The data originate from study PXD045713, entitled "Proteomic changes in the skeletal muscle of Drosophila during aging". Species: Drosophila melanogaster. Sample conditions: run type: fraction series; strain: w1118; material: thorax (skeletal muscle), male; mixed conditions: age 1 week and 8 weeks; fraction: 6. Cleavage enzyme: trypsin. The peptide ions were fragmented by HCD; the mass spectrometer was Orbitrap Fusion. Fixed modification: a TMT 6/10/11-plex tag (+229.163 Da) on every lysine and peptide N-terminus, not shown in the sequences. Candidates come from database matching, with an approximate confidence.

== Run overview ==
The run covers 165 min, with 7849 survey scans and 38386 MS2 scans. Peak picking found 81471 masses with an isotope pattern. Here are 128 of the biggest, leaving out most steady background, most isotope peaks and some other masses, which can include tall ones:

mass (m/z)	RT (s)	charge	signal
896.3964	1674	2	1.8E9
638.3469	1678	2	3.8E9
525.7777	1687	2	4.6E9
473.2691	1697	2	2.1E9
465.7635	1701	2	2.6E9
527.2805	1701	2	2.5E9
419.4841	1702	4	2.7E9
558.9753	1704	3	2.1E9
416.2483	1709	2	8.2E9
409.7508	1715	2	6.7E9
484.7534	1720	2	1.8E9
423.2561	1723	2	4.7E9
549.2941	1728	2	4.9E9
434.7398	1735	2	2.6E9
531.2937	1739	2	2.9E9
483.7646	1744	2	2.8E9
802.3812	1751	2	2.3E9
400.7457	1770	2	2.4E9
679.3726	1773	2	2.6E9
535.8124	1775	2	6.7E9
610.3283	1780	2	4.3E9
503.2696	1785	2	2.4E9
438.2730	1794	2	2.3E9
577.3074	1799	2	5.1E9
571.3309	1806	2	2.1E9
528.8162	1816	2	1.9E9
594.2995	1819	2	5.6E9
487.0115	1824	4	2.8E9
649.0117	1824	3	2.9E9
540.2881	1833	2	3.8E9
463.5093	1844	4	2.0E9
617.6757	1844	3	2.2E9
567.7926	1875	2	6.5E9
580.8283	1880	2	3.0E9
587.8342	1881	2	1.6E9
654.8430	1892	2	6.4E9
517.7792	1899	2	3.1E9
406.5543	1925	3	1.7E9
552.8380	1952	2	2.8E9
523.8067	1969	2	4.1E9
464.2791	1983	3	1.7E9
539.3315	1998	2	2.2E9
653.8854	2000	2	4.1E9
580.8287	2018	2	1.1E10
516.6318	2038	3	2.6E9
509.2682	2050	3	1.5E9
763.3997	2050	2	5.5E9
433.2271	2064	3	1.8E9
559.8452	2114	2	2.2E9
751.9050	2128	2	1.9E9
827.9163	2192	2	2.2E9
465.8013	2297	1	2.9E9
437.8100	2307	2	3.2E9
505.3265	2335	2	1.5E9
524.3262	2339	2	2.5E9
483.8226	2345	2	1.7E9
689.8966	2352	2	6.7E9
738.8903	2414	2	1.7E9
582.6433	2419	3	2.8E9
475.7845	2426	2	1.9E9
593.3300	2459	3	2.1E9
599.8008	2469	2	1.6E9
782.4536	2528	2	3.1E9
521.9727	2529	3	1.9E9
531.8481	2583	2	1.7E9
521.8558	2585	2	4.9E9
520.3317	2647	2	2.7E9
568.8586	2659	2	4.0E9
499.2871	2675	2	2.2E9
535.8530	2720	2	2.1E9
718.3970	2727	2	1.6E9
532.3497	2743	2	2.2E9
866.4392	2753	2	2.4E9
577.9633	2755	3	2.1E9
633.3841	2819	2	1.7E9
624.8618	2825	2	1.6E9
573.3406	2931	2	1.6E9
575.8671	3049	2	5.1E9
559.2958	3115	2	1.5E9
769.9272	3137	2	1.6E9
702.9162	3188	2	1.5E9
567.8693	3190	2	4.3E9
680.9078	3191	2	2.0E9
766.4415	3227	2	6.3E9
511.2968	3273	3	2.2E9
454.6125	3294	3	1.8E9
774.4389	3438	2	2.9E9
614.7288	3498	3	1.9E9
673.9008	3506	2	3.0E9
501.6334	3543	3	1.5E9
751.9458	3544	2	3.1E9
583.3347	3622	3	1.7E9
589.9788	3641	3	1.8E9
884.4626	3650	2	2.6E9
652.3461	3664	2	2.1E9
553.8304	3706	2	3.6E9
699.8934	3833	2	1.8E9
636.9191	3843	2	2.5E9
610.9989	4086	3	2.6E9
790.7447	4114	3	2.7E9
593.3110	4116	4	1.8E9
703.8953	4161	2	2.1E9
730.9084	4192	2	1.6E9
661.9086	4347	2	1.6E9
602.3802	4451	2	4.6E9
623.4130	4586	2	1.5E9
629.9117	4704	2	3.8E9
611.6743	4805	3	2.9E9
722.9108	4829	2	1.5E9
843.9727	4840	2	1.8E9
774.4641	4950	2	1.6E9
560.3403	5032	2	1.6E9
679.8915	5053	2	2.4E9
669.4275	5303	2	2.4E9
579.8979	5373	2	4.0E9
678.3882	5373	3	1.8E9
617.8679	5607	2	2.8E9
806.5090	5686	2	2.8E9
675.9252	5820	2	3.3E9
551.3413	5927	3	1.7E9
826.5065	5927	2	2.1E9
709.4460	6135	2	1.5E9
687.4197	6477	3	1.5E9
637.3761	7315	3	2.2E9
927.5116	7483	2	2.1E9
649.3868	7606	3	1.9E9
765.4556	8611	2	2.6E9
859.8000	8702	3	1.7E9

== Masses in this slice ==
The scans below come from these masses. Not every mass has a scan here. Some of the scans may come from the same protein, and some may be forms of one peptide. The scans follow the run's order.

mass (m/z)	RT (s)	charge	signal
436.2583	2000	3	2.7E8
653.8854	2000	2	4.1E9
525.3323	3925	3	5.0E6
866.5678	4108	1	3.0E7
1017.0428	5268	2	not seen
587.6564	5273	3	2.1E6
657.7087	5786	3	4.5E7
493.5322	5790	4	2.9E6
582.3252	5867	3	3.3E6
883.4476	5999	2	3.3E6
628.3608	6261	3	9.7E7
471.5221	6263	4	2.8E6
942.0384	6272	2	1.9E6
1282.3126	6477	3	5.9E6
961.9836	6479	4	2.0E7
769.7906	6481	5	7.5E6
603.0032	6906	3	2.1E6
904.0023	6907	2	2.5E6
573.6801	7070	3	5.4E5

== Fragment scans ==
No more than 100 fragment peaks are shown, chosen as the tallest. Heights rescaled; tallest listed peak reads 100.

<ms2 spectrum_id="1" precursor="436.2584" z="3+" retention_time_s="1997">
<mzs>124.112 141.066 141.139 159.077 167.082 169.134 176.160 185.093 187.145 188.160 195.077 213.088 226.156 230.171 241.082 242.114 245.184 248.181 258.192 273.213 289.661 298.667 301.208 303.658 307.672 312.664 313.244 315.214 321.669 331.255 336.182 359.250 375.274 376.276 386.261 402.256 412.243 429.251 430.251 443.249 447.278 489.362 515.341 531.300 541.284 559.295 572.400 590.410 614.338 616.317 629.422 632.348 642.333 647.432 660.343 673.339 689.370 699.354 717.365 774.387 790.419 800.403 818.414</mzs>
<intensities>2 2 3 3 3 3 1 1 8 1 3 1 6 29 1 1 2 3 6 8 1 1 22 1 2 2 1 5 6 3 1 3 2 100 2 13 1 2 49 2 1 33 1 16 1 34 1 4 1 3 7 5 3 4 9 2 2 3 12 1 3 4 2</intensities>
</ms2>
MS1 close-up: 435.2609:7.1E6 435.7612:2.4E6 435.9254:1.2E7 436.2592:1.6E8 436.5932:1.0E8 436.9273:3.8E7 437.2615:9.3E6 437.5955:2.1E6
Candidates, best first:
#1 AEETGTLK (99%)
Labelled peaks:
- 376.28: y1
- 430.25: b2
- 559.30: b3
- 489.36: y2
- 230.17: whole tag
- 301.21: b1
- 531.30: a3
- 402.26: a2
- 717.37: b5
- 660.34: b4
- 273.21: a1
- 629.42: y4-H2O
- 632.35: a4
- 315.21: y4-H2O²⁺
- 590.41: y3
- 800.40: b6-H2O
- 647.43: y4
- 642.33: b4-H2O
- 159.08: int TG
- 699.35: b5-H2O
- 790.42: a6
- 359.25: y1-NH3
- 141.07: int TG-H2O
- 245.18: y2²⁺
- 689.37: a5
- 818.41: b6
- 541.28: b3-H2O
- 412.24: b2-H2O
- 572.40: y3-H2O

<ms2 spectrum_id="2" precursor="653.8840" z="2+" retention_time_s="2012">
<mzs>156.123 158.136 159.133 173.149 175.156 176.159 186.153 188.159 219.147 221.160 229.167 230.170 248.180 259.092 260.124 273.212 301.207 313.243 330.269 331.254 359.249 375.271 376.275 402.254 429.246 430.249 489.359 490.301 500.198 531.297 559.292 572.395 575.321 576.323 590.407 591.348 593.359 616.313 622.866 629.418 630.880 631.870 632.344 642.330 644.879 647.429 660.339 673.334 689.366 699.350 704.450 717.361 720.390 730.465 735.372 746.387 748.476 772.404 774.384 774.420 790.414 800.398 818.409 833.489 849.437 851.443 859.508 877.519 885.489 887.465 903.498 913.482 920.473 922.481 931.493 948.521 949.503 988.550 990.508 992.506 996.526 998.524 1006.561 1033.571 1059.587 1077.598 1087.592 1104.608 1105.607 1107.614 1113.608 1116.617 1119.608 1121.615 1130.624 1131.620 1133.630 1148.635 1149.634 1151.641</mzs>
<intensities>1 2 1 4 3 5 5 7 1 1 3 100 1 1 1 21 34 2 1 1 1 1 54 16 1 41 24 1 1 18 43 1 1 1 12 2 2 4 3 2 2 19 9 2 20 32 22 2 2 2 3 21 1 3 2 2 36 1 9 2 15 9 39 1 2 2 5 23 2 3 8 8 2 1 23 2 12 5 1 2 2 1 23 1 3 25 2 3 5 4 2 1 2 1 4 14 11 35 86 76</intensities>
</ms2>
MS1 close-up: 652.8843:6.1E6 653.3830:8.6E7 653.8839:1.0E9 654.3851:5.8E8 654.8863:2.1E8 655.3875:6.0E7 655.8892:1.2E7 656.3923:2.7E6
The same neutral mass as scan 1, at another charge and at about the same time. The peaks in common include scan 1's b3, b4, b5, b6, y1, y2, y3 and y4.
Candidates, best first:
#1 AEETGTLK (99%)
Labelled peaks:
- 230.17: whole tag
- 376.28: y1
- 559.29: b3
- 430.25: b2
- 818.41: b6
- 748.48: y5
- 301.21: b1
- 647.43: y4
- 489.36: y2
- 931.49: b7
- 1006.56: y7
- 877.52: y6
- 660.34: b4
- 717.36: b5
- 273.21: a1
- 644.88: prec-H2O²⁺
- 531.30: a3
- 402.25: a2
- 790.41: a6
- 590.41: y3
- 800.40: b6-H2O
- 632.34: a4
- 913.48: b7-H2O
- 903.50: a7
- 859.51: y6-H2O
- 988.55: y7-H2O
- 730.47: y5-H2O
- 642.33: b4-H2O
- 699.35: b5-H2O
- 629.42: y4-H2O
- 689.37: a5
- 572.40: y3-H2O
- 359.25: y1-NH3
- 259.09: int EE
- 260.12: int TGT

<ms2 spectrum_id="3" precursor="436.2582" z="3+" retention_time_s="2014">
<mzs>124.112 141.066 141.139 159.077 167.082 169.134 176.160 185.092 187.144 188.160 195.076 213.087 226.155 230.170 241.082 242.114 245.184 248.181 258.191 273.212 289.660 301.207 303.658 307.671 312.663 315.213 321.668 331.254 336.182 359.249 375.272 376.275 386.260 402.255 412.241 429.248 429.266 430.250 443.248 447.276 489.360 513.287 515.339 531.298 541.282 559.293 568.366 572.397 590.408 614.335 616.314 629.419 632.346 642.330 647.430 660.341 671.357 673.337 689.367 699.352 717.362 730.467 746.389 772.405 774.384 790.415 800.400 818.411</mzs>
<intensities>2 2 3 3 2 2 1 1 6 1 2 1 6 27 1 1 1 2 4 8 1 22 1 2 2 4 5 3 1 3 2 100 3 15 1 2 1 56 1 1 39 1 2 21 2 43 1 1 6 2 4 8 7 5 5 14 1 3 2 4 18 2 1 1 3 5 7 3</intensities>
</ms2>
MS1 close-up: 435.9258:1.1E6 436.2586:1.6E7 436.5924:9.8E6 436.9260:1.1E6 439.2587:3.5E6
Same precursor as scan 1 and at about the same time. Recurring here: that scan's b4, b5, b6, y1, y2, y2²⁺, y3 and y4.
Candidates, best first:
#1 AEETGTLK (99%)
Labelled peaks:
- 376.28: y1
- 430.25: b2
- 559.29: b3
- 489.36: y2
- 230.17: whole tag
- 301.21: b1
- 531.30: a3
- 717.36: b5
- 402.26: a2
- 660.34: b4
- 629.42: y4-H2O
- 273.21: a1
- 632.35: a4
- 800.40: b6-H2O
- 590.41: y3
- 642.33: b4-H2O
- 647.43: y4
- 790.42: a6
- 699.35: b5-H2O
- 315.21: y4-H2O²⁺
- 159.08: int TG
- 818.41: b6
- 359.25: y1-NH3
- 689.37: a5
- 541.28: b3-H2O
- 730.47: y5-H2O
- 141.07: int TG-H2O
- 412.24: b2-H2O
- 572.40: y3-H2O
- 245.18: y2²⁺

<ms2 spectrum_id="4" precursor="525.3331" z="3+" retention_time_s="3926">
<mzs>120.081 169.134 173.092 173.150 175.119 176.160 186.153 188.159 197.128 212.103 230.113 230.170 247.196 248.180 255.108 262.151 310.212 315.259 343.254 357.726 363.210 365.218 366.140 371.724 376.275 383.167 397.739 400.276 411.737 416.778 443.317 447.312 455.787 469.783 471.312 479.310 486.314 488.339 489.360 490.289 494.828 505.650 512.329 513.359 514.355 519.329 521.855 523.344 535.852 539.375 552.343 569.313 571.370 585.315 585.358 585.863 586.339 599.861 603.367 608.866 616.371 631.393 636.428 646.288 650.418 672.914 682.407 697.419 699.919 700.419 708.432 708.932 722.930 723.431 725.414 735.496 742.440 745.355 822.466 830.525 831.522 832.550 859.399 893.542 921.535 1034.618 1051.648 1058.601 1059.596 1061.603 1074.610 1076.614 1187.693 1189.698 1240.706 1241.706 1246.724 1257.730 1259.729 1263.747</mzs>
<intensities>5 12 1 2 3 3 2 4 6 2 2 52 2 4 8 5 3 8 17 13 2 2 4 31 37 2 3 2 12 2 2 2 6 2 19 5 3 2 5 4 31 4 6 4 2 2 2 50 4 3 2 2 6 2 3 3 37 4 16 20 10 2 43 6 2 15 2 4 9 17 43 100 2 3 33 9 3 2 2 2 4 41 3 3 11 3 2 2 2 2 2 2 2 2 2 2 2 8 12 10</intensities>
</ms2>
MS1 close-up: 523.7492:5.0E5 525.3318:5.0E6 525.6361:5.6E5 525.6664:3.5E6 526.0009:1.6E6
Candidates, best first:
#1 LQDRPVLFK (99%)
Labelled peaks:
- 230.17: whole tag
- 523.34: y2
- 636.43: y3
- 832.55: y5
- 376.28: y1
- 586.34: b3
- 725.41: b4-NH3
- 494.83: y6²⁺
- 371.72: b4²⁺
- 471.31: b2
- 343.25: b1
- 411.74: b5-NH3²⁺
- 169.13: int PV-CO
- 921.54: b6-NH3
- 616.37: y8²⁺
- 735.50: y4
- 315.26: a1
- 197.13: int PV
- 120.08: imm. F
- 599.86: b8²⁺
- 486.31: y6-NH3²⁺
- 310.21: int PVL
- 1034.62: b7-NH3
- 742.44: b4
- 552.34: y7²⁺
- 519.33: prec-H2O³⁺
- 469.78: b6²⁺
- 363.21: b4-NH3²⁺
- 416.78: y5²⁺
- 1051.65: b7
- 443.32: a2
- 822.47: b5-NH3
- 569.31: b3-NH3

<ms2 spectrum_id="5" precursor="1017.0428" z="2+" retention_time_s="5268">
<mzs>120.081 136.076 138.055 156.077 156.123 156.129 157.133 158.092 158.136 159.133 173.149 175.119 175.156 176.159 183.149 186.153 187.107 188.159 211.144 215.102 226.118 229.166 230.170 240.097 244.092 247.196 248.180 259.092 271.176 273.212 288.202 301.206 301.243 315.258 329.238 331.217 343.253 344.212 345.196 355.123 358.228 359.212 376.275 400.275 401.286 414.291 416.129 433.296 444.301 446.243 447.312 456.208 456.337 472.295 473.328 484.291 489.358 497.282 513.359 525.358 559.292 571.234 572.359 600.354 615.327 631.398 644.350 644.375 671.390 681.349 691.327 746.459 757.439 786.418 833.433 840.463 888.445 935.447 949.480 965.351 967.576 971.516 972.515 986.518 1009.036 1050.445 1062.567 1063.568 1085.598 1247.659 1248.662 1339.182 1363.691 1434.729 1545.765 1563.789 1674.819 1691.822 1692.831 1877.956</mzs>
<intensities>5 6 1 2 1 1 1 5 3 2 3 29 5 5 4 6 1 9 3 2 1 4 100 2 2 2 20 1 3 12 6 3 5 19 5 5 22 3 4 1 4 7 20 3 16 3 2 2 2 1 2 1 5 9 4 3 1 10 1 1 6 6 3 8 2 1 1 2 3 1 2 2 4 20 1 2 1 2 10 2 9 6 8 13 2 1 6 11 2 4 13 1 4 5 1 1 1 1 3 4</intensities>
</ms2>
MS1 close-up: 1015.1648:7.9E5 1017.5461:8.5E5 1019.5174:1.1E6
Candidates, best first:
#1 IEQADYLPTEQDILR (99%)
Labelled peaks:
- 230.17: whole tag
- 175.12: y1
- 343.25: b1
- 786.42: b5
- 315.26: a1
- 401.29: y3
- 949.48: b6
- 472.30: b2
- 600.35: b3
- 288.20: y2
- 136.08: imm. Y
- 1062.57: b7
- 571.23: int PTEQD
- 971.52: y8
- 158.09: y1-NH3
- 1247.66: y10
- 271.18: y2-NH3
- 671.39: b4
- 572.36: a3
- 644.38: y5
- 444.30: a2
- 615.33: y10-H2O²⁺
- 456.21: int PTEQ

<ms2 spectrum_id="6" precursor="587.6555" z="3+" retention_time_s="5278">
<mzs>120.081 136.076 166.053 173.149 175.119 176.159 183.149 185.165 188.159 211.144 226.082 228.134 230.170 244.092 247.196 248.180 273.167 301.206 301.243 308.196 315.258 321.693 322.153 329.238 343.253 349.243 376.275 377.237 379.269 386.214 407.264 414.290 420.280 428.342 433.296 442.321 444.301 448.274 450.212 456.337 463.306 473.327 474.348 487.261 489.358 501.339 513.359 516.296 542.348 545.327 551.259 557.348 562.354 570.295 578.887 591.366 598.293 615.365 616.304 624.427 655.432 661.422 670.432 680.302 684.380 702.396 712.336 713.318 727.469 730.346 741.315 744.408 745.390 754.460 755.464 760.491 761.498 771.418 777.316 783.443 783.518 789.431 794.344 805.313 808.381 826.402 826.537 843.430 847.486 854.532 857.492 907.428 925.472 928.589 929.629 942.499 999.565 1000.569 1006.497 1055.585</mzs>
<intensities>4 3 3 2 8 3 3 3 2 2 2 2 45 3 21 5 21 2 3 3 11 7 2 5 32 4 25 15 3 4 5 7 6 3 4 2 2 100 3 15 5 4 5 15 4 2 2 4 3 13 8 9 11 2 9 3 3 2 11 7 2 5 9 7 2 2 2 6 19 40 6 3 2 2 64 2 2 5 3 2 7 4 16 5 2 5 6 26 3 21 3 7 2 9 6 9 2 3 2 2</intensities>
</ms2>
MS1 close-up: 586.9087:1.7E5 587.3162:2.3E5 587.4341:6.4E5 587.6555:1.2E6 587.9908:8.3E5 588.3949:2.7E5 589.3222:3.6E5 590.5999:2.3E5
Candidates, best first:
#1 FAPPLVINETQM[Oxidation]R (99%)
Labelled peaks:
- 448.27: b2
- 755.46: b5
- 230.17: whole tag
- 730.35: y6-CH4SO
- 843.43: y7-CH4SO
- 854.53: b6
- 727.47: a5
- 794.34: y6
- 487.26: y4-CH4SO
- 377.24: b1
- 545.33: b3
- 616.30: y5-CH4SO
- 942.50: y8-CH4SO
- 175.12: y1
- 551.26: y4
- 680.30: y5
- 907.43: y7
- 826.54: a6
- 420.28: a2
- 407.26: int PPLV
- 386.21: y3-CH4SO
- 120.08: imm. F
- 349.24: a1
- 450.21: y3
- 308.20: int PPL
- 777.32: y6-NH3
- 1006.50: y8
- 322.15: y2
- 1055.59: y9-CH4SO

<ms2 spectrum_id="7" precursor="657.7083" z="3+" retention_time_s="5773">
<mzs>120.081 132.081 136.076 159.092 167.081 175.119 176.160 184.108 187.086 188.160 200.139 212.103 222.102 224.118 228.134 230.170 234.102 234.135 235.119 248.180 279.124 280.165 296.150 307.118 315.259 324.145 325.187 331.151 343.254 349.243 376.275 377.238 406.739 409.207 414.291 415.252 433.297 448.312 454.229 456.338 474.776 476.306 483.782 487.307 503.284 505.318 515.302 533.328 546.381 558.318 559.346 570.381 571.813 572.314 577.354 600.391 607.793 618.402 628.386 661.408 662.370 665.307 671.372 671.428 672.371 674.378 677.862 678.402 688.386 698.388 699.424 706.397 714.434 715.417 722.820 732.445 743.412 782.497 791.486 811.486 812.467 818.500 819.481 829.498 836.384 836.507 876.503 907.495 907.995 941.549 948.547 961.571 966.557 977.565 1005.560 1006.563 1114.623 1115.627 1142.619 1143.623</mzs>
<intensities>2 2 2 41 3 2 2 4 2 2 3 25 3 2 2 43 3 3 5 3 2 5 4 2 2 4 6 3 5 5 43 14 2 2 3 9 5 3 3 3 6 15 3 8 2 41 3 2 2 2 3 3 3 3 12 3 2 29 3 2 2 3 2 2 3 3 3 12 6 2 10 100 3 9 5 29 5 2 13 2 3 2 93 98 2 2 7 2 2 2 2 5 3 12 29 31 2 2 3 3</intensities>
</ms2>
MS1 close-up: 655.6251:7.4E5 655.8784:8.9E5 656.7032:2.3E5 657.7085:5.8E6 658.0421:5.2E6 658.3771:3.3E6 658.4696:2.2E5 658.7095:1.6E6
Candidates, best first:
#1 FVTEIWHPNIEK (99%)
Labelled peaks:
- 706.40: b4
- 829.50: y5
- 819.48: b5
- 230.17: whole tag
- 376.28: y1
- 159.09: imm. W
- 505.32: y2
- 1006.56: b6 iso1
- 732.45: y4
- 618.40: y3
- 1005.56: b6
- 212.10: int PN
- 476.31: b2
- 377.24: b1
- 791.49: a5
- 577.35: b3
- 977.57: a6
- 678.40: a4
- 415.25: y5²⁺
- 715.42: y4-NH3
- 487.31: y2-H2O
- 474.78: y6-H2O²⁺
- 325.19: int PNI
- 688.39: b4-H2O
- 235.12: int HP
- 349.24: a1
- 324.15: int WH
- 184.11: int PN-CO
- 296.15: int WH-CO
- 966.56: y6
- 559.35: b3-H2O
- 572.31: b7²⁺ iso1
- 1143.62: b7 iso1
- 448.31: a2
- 600.39: y3-H2O
- 200.14: int NI-CO
- 1142.62: b7
- 812.47: y5-NH3
- 483.78: y6²⁺
- 571.81: b7²⁺
- 454.23: int PNIE
- 714.43: y4-H2O
- 1115.63: a7 iso1
- 120.08: imm. F
- 1114.62: a7
- 406.74: y5-NH3²⁺
- 811.49: y5-H2O
- 948.55: y6-H2O
- 228.13: int NI

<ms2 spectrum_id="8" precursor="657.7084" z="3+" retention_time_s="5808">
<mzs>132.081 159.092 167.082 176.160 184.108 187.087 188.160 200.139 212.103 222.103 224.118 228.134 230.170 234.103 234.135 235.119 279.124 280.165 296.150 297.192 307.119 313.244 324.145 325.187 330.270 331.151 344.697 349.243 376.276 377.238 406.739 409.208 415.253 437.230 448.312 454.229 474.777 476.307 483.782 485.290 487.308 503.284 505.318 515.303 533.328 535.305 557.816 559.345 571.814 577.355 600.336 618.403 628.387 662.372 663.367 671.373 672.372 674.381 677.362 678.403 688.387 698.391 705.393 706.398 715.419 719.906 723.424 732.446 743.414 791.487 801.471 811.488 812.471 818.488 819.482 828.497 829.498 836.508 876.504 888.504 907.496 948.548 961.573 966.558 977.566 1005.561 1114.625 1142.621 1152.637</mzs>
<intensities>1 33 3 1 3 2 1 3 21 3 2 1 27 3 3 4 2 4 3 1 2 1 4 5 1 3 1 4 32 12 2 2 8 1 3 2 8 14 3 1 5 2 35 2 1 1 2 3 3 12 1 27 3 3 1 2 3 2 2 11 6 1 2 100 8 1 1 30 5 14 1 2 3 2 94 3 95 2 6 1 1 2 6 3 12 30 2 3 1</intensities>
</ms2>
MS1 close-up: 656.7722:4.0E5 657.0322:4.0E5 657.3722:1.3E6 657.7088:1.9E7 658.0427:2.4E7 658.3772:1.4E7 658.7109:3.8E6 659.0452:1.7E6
Same precursor as scan 7. Shared peaks include scan 7's y1, y2, y3, y4, y5, y5²⁺, y6 and y6²⁺.
Candidates, best first:
#1 FVTEIWHPNIEK (99%)
Labelled peaks:
- 706.40: b4
- 829.50: y5
- 819.48: b5
- 505.32: y2
- 159.09: imm. W
- 376.28: y1
- 1005.56: b6
- 732.45: y4
- 618.40: y3
- 230.17: whole tag
- 212.10: int PN
- 476.31: b2
- 791.49: a5
- 377.24: b1
- 977.57: a6
- 577.36: b3
- 678.40: a4
- 715.42: y4-NH3
- 415.25: y5²⁺
- 474.78: y6-H2O²⁺
- 688.39: b4-H2O
- 487.31: y2-H2O
- 325.19: int PNI
- 235.12: int HP
- 349.24: a1
- 324.15: int WH
- 966.56: y6
- 571.81: b7²⁺
- 812.47: y5-NH3
- 559.35: b3-H2O
- 296.15: int WH-CO
- 184.11: int PN-CO
- 1142.62: b7
- 448.31: a2
- 200.14: int NI-CO
- 483.78: y6²⁺
- 454.23: int PNIE
- 811.49: y5-H2O
- 1114.63: a7
- 406.74: y5-NH3²⁺
- 677.36: b9²⁺
- 948.55: y6-H2O
- 1152.64: y7
- 228.13: int NI
- 801.47: b5-H2O
- 437.23: int IWH

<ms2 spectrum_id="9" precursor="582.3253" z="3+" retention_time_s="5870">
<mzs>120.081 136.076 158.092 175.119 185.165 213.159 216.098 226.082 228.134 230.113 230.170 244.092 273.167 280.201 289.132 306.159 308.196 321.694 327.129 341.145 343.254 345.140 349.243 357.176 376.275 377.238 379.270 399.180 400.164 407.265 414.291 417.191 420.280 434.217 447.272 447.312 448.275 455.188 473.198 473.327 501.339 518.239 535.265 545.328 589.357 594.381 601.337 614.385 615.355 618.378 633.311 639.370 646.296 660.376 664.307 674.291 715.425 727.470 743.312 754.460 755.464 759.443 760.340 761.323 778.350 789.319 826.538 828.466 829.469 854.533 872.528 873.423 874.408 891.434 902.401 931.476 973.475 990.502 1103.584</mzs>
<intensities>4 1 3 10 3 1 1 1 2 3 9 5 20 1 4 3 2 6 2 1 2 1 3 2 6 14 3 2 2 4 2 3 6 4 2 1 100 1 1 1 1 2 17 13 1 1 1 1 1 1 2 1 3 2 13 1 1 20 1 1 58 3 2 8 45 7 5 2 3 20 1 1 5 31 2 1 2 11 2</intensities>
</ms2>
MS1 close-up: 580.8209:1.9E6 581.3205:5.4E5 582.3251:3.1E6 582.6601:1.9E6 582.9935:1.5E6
Against scan 6, this peptide measures about 15.99 Da lighter. The peaks in common include that scan's b1, b2, b3, b5, b6 and y1. Shifted by that mass: that scan's y2 to 306.16, y3 to 434.22, y4 to 535.27, y5 to 664.31, y6 to 778.35.
Candidates, best first:
#1 FAPPLVINETQMR (99%)
Labelled peaks:
- 448.28: b2
- 755.46: b5
- 778.35: y6
- 891.43: y7
- 727.47: a5
- 854.53: b6
- 535.27: y4
- 377.24: b1
- 545.33: b3
- 664.31: y5
- 990.50: y8
- 175.12: y1
- 230.17: whole tag
- 761.32: y6-NH3
- 420.28: a2
- 874.41: y7-NH3
- 244.09: int NE
- 826.54: a6
- 434.22: y3
- 289.13: y2-NH3
- 120.08: imm. F
- 407.27: int PPLV
- 306.16: y2
- 185.17: int LV-CO
- 158.09: y1-NH3
- 646.30: y5-H2O
- 417.19: y3-NH3
- 349.24: a1
- 230.11: int TQ
- 228.13: int IN
- 308.20: int PPL
- 973.48: y8-NH3
- 518.24: y4-NH3
- 760.34: y6-H2O
- 1103.58: y9
- 327.13: int NET-H2O
- 357.18: int INE
- 873.42: y7-H2O
- 226.08: int NE-H2O
- 216.10: int NE-CO
- 345.14: int NET
- 213.16: int LV
- 473.20: int NETQ

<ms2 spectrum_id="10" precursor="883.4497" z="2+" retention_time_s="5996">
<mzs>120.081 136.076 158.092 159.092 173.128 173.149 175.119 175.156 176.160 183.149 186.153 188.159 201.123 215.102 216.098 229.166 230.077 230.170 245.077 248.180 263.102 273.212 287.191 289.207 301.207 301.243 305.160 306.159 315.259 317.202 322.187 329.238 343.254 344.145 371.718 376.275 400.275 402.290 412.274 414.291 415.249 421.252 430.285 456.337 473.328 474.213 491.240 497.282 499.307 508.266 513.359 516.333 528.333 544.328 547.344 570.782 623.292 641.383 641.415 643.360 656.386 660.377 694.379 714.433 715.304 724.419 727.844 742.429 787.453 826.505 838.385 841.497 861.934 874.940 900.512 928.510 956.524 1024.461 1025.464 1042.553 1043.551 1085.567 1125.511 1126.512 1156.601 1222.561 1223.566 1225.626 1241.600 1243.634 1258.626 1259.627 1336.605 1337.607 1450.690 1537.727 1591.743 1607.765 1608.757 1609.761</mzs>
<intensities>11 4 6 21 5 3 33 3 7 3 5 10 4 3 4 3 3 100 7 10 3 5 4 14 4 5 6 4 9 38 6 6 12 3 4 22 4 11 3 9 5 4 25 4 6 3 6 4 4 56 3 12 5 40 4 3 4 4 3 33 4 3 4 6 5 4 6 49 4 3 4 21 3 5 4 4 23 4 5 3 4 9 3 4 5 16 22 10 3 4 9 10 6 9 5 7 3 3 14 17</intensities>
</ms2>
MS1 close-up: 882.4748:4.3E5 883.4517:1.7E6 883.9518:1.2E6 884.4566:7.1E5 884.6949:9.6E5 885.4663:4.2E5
Candidates, best first:
#1 SLNPTWNTDWFR (99%)
Labelled peaks:
- 230.17: whole tag
- 508.27: y3
- 742.43: b5
- 544.33: b3
- 317.20: b1
- 175.12: y1
- 430.29: b2
- 1223.57: y9 iso1
- 159.09: imm. W
- 1222.56: y9
- 289.21: a1
- 516.33: a3
- 402.29: a2
- 120.08: imm. F
- 1259.63: b9 iso1
- 1258.63: b9
- 1337.61: y10 iso1
- 305.16: y2-NH3
- 1336.61: y10
- 158.09: y1-NH3
- 322.19: y2
- 714.43: a5
- 491.24: y3-NH3
- 1025.46: y7 iso1
- 715.30: int PTWNTD
- 874.94: prec-NH3²⁺
- 1024.46: y7
- 900.51: a6
- 838.39: y6
- 216.10: int NT
- 623.29: y4
- 1126.51: y8 iso1
- 724.42: b5-H2O
- 1043.55: b7 iso1
- 928.51: b6
- 641.38: b4
- 1125.51: y8
- 1042.55: b7
- 412.27: b2-H2O
- 1241.60: b9-NH3

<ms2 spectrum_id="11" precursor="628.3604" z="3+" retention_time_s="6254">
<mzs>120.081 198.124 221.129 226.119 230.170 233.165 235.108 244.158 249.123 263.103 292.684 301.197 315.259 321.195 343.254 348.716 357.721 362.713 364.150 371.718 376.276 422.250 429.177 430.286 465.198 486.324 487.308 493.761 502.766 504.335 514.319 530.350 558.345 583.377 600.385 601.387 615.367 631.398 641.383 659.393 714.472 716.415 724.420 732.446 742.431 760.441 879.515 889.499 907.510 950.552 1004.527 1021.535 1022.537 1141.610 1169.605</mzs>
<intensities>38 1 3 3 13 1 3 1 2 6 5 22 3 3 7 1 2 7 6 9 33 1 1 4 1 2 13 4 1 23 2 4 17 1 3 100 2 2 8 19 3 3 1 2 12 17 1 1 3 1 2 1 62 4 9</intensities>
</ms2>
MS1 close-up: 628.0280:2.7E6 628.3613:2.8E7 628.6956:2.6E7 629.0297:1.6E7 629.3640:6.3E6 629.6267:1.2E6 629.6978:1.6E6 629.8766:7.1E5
Candidates, best first:
#1 ISGATTFDFIPQK (99%)
Labelled peaks:
- 601.39: y3
- 1022.54: b8
- 120.08: imm. F
- 376.28: y1
- 504.34: y2
- 301.20: y3²⁺
- 659.39: b5
- 558.35: b4
- 760.44: b6
- 230.17: whole tag
- 487.31: b3
- 742.43: b6-H2O
- 1169.61: b9
- 641.38: b5-H2O
- 343.25: b1
- 263.10: int FD
- 364.15: int TFD
- 292.68: y3-NH3²⁺
- 1141.61: a9
- 430.29: b2
- 530.35: a4
- 907.51: b7
- 235.11: int FD-CO
- 221.13: int TF-CO
- 226.12: int PQ
- 315.26: a1
- 714.47: y4
- 631.40: a5
- 249.12: int TF
- 732.45: a6
- 486.32: y2-H2O
- 1004.53: b8-H2O
- 465.20: int TTFD
- 198.12: int PQ-CO
- 879.52: a7
- 889.50: b7-H2O
- 583.38: y3-H2O
- 244.16: y2-NH3²⁺

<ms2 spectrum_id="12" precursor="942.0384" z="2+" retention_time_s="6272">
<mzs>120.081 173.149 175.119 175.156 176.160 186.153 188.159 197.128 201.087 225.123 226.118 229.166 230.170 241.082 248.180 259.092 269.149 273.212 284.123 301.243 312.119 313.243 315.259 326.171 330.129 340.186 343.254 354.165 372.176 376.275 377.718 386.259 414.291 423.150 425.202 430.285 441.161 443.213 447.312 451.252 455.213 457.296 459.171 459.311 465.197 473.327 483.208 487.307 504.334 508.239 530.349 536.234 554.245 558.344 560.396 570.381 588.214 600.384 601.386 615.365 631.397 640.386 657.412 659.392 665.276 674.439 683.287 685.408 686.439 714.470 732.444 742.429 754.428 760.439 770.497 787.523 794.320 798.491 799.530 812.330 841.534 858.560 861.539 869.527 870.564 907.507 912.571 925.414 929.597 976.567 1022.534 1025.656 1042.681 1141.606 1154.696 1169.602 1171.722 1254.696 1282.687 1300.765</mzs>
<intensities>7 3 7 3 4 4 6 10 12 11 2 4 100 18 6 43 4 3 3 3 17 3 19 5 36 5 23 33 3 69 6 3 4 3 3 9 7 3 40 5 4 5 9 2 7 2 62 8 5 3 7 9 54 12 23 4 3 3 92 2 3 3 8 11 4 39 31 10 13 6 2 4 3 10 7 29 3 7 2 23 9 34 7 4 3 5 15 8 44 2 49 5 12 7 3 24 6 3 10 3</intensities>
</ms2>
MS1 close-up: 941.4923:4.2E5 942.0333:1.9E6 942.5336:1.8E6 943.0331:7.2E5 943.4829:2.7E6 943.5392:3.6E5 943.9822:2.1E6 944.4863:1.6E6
The same neutral mass as scan 11, at another charge and at about the same time. Recurring here: that scan's b6, b7, b8, b9, y1, y2, y3 and y4.
Candidates, best first:
#1 ISGATTFDFIPQK (99%)
Labelled peaks:
- 230.17: whole tag
- 601.39: y3
- 376.28: y1
- 1022.53: b8
- 1169.60: b9
- 343.25: b1
- 315.26: a1
- 558.34: b4
- 659.39: b5
- 1282.69: b10
- 760.44: b6
- 430.29: b2
- 487.31: b3
- 465.20: int TTFD
- 120.08: imm. F
- 530.35: a4
- 861.54: y5
- 1141.61: a9
- 714.47: y4
- 907.51: b7
- 504.33: y2
- 742.43: b6-H2O
- 631.40: a5
- 1254.70: a10
- 976.57: y6
- 732.44: a6
- 459.31: a3

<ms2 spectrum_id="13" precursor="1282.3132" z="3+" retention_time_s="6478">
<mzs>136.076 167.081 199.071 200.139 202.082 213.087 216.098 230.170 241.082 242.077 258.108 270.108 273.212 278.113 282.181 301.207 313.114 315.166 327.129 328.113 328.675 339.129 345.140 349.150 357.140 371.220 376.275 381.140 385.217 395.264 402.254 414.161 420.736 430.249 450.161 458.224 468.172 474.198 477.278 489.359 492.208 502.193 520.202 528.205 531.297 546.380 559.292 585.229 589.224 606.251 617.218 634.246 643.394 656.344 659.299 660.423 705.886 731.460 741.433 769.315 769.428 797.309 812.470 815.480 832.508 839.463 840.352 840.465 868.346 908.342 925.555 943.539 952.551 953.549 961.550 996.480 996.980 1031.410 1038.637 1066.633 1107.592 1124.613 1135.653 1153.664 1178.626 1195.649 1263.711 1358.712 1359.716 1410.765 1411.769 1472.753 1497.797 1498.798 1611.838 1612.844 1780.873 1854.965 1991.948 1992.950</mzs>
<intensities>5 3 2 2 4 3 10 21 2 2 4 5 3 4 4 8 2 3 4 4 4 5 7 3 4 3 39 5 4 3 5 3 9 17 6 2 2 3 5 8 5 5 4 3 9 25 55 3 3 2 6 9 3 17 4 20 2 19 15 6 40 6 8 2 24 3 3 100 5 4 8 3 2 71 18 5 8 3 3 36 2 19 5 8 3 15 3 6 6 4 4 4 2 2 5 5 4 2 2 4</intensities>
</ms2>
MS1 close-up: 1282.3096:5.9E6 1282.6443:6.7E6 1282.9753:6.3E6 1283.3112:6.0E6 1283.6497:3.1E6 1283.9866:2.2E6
Candidates, best first:
#1 AEEPIAIISQESNIEPDGSYNYAYETANGIK (99%)
Labelled peaks:
- 840.47: b6
- 953.55: b7
- 559.29: b3
- 769.43: b5
- 376.28: y1
- 1066.63: b8
- 546.38: y3
- 832.51: y6
- 230.17: whole tag
- 660.42: y4
- 731.46: y5
- 1124.61: y8
- 961.55: y7
- 656.34: b4
- 430.25: b2
- 1195.65: y9
- 741.43: a5
- 216.10: int SQ
- 531.30: a3
- 634.25: int PDGSYN
- 812.47: a6
- 301.21: b1
- 1153.66: b9
- 489.36: y2
- 925.56: a7
- 996.98: y16²⁺ iso1
- 345.14: int SQE
- 1359.72: y10 iso1
- 1358.71: y10
- 996.48: y16²⁺
- 1612.84: b13 iso1
- 402.25: a2
- 270.11: int PDG
- 1611.84: b13
- 1135.65: b9-H2O
- 136.08: imm. Y
- 202.08: int SN
- 1411.77: b11 iso1
- 1992.95: y16 iso1
- 520.20: int PDGSY
- 1410.77: b11
- 357.14: int PDGS
- 258.11: int QE
- 1472.75: y11
- 327.13: int SQE-H2O
- 278.11: int YN
- 282.18: int PIA
- 395.26: int PIAI
- 943.54: y7-H2O
- 1263.71: b10-H2O
- 315.17: int SNI
- 213.09: int PD
- 273.21: a1
- 643.39: y4-NH3
- 1038.64: a8
- 528.21: int SYNY
- 1178.63: y9-NH3
- 349.15: int NYA
- 1498.80: b12 iso1
- 1991.95: y16
- 1497.80: b12
- 458.22: int ISQE
- 815.48: y6-NH3
- 1107.59: y8-NH3

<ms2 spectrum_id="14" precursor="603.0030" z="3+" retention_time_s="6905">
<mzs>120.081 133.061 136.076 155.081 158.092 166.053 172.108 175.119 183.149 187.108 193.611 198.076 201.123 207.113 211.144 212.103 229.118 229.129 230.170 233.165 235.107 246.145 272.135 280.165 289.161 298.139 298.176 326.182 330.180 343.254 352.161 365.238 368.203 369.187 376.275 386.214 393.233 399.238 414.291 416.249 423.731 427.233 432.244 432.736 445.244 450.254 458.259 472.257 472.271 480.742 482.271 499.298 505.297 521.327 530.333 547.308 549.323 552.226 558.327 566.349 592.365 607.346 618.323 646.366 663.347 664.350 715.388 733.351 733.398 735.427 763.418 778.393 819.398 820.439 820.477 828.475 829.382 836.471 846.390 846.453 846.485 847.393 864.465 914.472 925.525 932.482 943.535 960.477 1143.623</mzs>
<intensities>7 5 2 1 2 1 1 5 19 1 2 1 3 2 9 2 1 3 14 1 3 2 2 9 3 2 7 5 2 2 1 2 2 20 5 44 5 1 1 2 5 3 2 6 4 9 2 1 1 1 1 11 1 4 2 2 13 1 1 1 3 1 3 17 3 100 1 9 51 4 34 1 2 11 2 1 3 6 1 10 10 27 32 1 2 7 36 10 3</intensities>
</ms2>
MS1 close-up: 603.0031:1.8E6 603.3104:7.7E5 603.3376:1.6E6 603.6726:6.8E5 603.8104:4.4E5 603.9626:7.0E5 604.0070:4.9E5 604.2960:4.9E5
Candidates, best first:
#1 YGVDVTPLSFIPGGR (99%)
Labelled peaks:
- 664.35: b4
- 733.40: y7
- 386.21: y4
- 943.54: y9
- 763.42: b5
- 864.47: b6
- 369.19: y4-NH3
- 183.15: int PL-CO
- 646.37: y6
- 230.17: whole tag
- 549.32: b3
- 499.30: y5
- 846.49: y8
- 846.45: b6-H2O
- 450.25: b2
- 280.17: int VTP-H2O
- 211.14: int PL
- 298.18: int VTP
- 120.08: imm. F
- 836.47: a6
- 393.23: b1
- 175.12: y1
- 735.43: a5
- 445.24: int PLSF
- 521.33: a3
- 1143.62: b9-H2O
- 235.11: int SF
- 289.16: y3
- 201.12: int VT
- 925.53: y9-H2O
- 272.14: y3-NH3
- 207.11: int SF-CO
- 365.24: a1
- 212.10: int PGG
- 193.61: y4²⁺
- 432.24: b2-H2O
- 136.08: imm. Y
- 158.09: y1-NH3
- 368.20: y4-H2O
- 828.48: y8-H2O
- 715.39: y7-H2O
- 558.33: int PLSFI
- 155.08: int PG
- 482.27: y5-NH3
- 472.26: y14³⁺
- 472.27: y9²⁺

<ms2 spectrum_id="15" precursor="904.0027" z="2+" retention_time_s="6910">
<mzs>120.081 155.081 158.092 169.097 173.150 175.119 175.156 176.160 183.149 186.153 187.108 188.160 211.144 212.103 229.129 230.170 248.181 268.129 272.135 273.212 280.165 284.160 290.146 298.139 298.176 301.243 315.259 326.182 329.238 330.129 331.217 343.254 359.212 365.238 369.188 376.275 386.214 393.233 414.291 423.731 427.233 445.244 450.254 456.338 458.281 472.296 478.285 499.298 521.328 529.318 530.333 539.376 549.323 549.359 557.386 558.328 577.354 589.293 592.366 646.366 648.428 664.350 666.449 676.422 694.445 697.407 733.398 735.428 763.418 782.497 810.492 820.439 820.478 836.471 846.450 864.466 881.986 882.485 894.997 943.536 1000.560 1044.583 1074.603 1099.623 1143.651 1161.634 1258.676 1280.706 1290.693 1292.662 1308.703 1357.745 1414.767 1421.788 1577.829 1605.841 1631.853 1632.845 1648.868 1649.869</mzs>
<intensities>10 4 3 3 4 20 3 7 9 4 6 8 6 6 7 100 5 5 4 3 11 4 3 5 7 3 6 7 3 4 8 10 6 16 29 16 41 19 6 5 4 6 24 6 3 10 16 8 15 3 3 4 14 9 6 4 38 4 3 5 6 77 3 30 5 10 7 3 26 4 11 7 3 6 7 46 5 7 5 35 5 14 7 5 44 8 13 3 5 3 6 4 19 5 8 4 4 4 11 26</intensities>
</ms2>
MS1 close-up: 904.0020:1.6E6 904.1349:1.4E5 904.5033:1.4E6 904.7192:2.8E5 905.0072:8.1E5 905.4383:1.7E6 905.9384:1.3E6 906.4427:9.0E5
Same neutral mass as scan 14, in a different charge state and at about the same time. The peaks in common include scan 14's b5, b6, y1, y4, y5, y6, y7 and y9.
Candidates, best first:
#1 YGVDVTPLSFIPGGR (99%)
Labelled peaks:
- 230.17: whole tag
- 664.35: b4
- 864.47: b6
- 1143.65: y11
- 386.21: y4
- 943.54: y9
- 369.19: y4-NH3
- 763.42: b5
- 450.25: b2
- 175.12: y1
- 1414.77: y14
- 393.23: b1
- 365.24: a1
- 521.33: a3
- 1044.58: y10
- 549.32: b3
- 1258.68: y12
- 280.17: int VTP-H2O
- 120.08: imm. F
- 183.15: int PL-CO
- 1161.63: b9
- 499.30: y5
- 1074.60: b8
- 846.45: b6-H2O
- 733.40: y7
- 298.18: int VTP
- 211.14: int PL
- 445.24: int PLSF
- 212.10: int PGG
- 1308.70: b10
- 836.47: a6
- 646.37: y6
- 895.00: prec-H2O²⁺
- 1290.69: b10-H2O
- 1421.79: b11
- 1357.75: y13
- 272.14: y3-NH3
- 558.33: int PLSFI
- 155.08: int PG
- 735.43: a5
- 1280.71: a10
- 158.09: y1-NH3

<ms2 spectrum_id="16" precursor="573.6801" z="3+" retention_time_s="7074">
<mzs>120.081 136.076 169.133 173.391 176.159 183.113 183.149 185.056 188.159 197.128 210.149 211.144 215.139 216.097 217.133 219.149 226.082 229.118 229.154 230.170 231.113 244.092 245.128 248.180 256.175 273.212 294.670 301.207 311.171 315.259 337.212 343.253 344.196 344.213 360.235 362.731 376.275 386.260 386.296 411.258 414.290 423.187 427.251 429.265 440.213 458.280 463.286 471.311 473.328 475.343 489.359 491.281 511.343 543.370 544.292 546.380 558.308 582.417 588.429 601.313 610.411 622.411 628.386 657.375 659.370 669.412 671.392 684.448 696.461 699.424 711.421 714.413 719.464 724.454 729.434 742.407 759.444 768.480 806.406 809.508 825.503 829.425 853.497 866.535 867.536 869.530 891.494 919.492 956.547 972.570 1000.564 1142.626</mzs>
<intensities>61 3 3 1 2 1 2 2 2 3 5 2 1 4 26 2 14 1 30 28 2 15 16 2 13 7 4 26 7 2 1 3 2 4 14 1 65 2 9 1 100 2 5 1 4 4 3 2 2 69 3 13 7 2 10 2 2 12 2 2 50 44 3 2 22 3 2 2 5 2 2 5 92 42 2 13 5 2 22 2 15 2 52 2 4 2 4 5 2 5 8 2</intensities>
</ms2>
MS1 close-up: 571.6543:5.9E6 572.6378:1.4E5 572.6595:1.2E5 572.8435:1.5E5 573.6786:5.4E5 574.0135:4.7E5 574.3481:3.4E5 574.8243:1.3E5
Candidates, best first:
#1 ALPVNEFPFVK (99%)
Labelled peaks:
- 414.29: b2
- 719.46: y4
- 475.34: y2
- 376.28: y1
- 120.08: imm. F
- 853.50: b6
- 610.41: b4
- 622.41: y3
- 724.45: b5
- 230.17: whole tag
- 217.13: int FP-CO
- 301.21: b1
- 245.13: int FP
- 244.09: int NE
- 825.50: a6
- 226.08: int NE-H2O
- 360.24: y4²⁺
- 582.42: a4
- 386.30: a2
- 1000.56: b7
- 273.21: a1
- 511.34: b3
- 311.17: int PVN
- 972.57: a7
- 696.46: a5
- 440.21: int PVNE
- 216.10: int NE-CO
- 169.13: int PV-CO
- 197.13: int PV
- 866.54: y5
- 344.20: int PFV
- 183.15: int LP-CO
- 211.14: int LP

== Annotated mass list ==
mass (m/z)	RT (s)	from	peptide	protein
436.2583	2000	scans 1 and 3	AEETGTLK	Cpr49Ae
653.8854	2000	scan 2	AEETGTLK	Cpr49Ae
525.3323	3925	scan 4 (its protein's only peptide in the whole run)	LQDRPVLFK	Cog6 (rests on one peptide)
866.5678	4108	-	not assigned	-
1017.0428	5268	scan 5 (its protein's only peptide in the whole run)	IEQADYLPTEQDILR	Galphaq (rests on one peptide)
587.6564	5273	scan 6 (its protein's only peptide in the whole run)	FAPPLVINETQM[Oxidation]R	Oat (rests on one peptide)
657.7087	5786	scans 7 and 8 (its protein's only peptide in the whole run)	FVTEIWHPNIEK	E2 ubiquitin-conjugating enzyme (Q8SYG3) (rests on one peptide)
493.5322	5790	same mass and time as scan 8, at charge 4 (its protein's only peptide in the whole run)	FVTEIWHPNIEK	E2 ubiquitin-conjugating enzyme (Q8SYG3) (rests on one peptide)
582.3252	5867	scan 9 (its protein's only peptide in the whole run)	FAPPLVINETQMR	Oat (rests on one peptide)
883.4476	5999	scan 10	SLNPTWNTDWFR	Uncharacterized protein, isoform C (Q8IMW9)
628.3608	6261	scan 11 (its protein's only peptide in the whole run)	ISGATTFDFIPQK	CaMKII (rests on one peptide)
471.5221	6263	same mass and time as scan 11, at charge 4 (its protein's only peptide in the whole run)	ISGATTFDFIPQK	CaMKII (rests on one peptide)
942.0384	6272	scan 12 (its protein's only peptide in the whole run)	ISGATTFDFIPQK	CaMKII (rests on one peptide)
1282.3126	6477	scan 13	AEEPIAIISQESNIEPDGSYNYAYETANGIK	Cpr49Ae
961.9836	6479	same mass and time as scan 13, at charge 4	AEEPIAIISQESNIEPDGSYNYAYETANGIK	Cpr49Ae
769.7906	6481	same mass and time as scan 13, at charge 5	AEEPIAIISQESNIEPDGSYNYAYETANGIK	Cpr49Ae
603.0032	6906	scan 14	YGVDVTPLSFIPGGR	Uncharacterized protein, isoform C (Q8IMW9)
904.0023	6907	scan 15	YGVDVTPLSFIPGGR	Uncharacterized protein, isoform C (Q8IMW9)
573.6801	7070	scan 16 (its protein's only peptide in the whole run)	ALPVNEFPFVK	Plexus, isoform A (Q9W244) (rests on one peptide)

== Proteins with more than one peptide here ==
- Scans 1, 2, 3 and 13: 2 peptides of Cuticular protein 49Ae (Cpr49Ae, Q95RB2). These scans cover residues 24-62 of its 134 residues.
- Scans 10, 14 and 15: 2 peptides of Uncharacterized protein, isoform C (Dmel\CG6454, Q8IMW9). These scans cover residues 46-57 and 1465-1479 of its 1569 residues.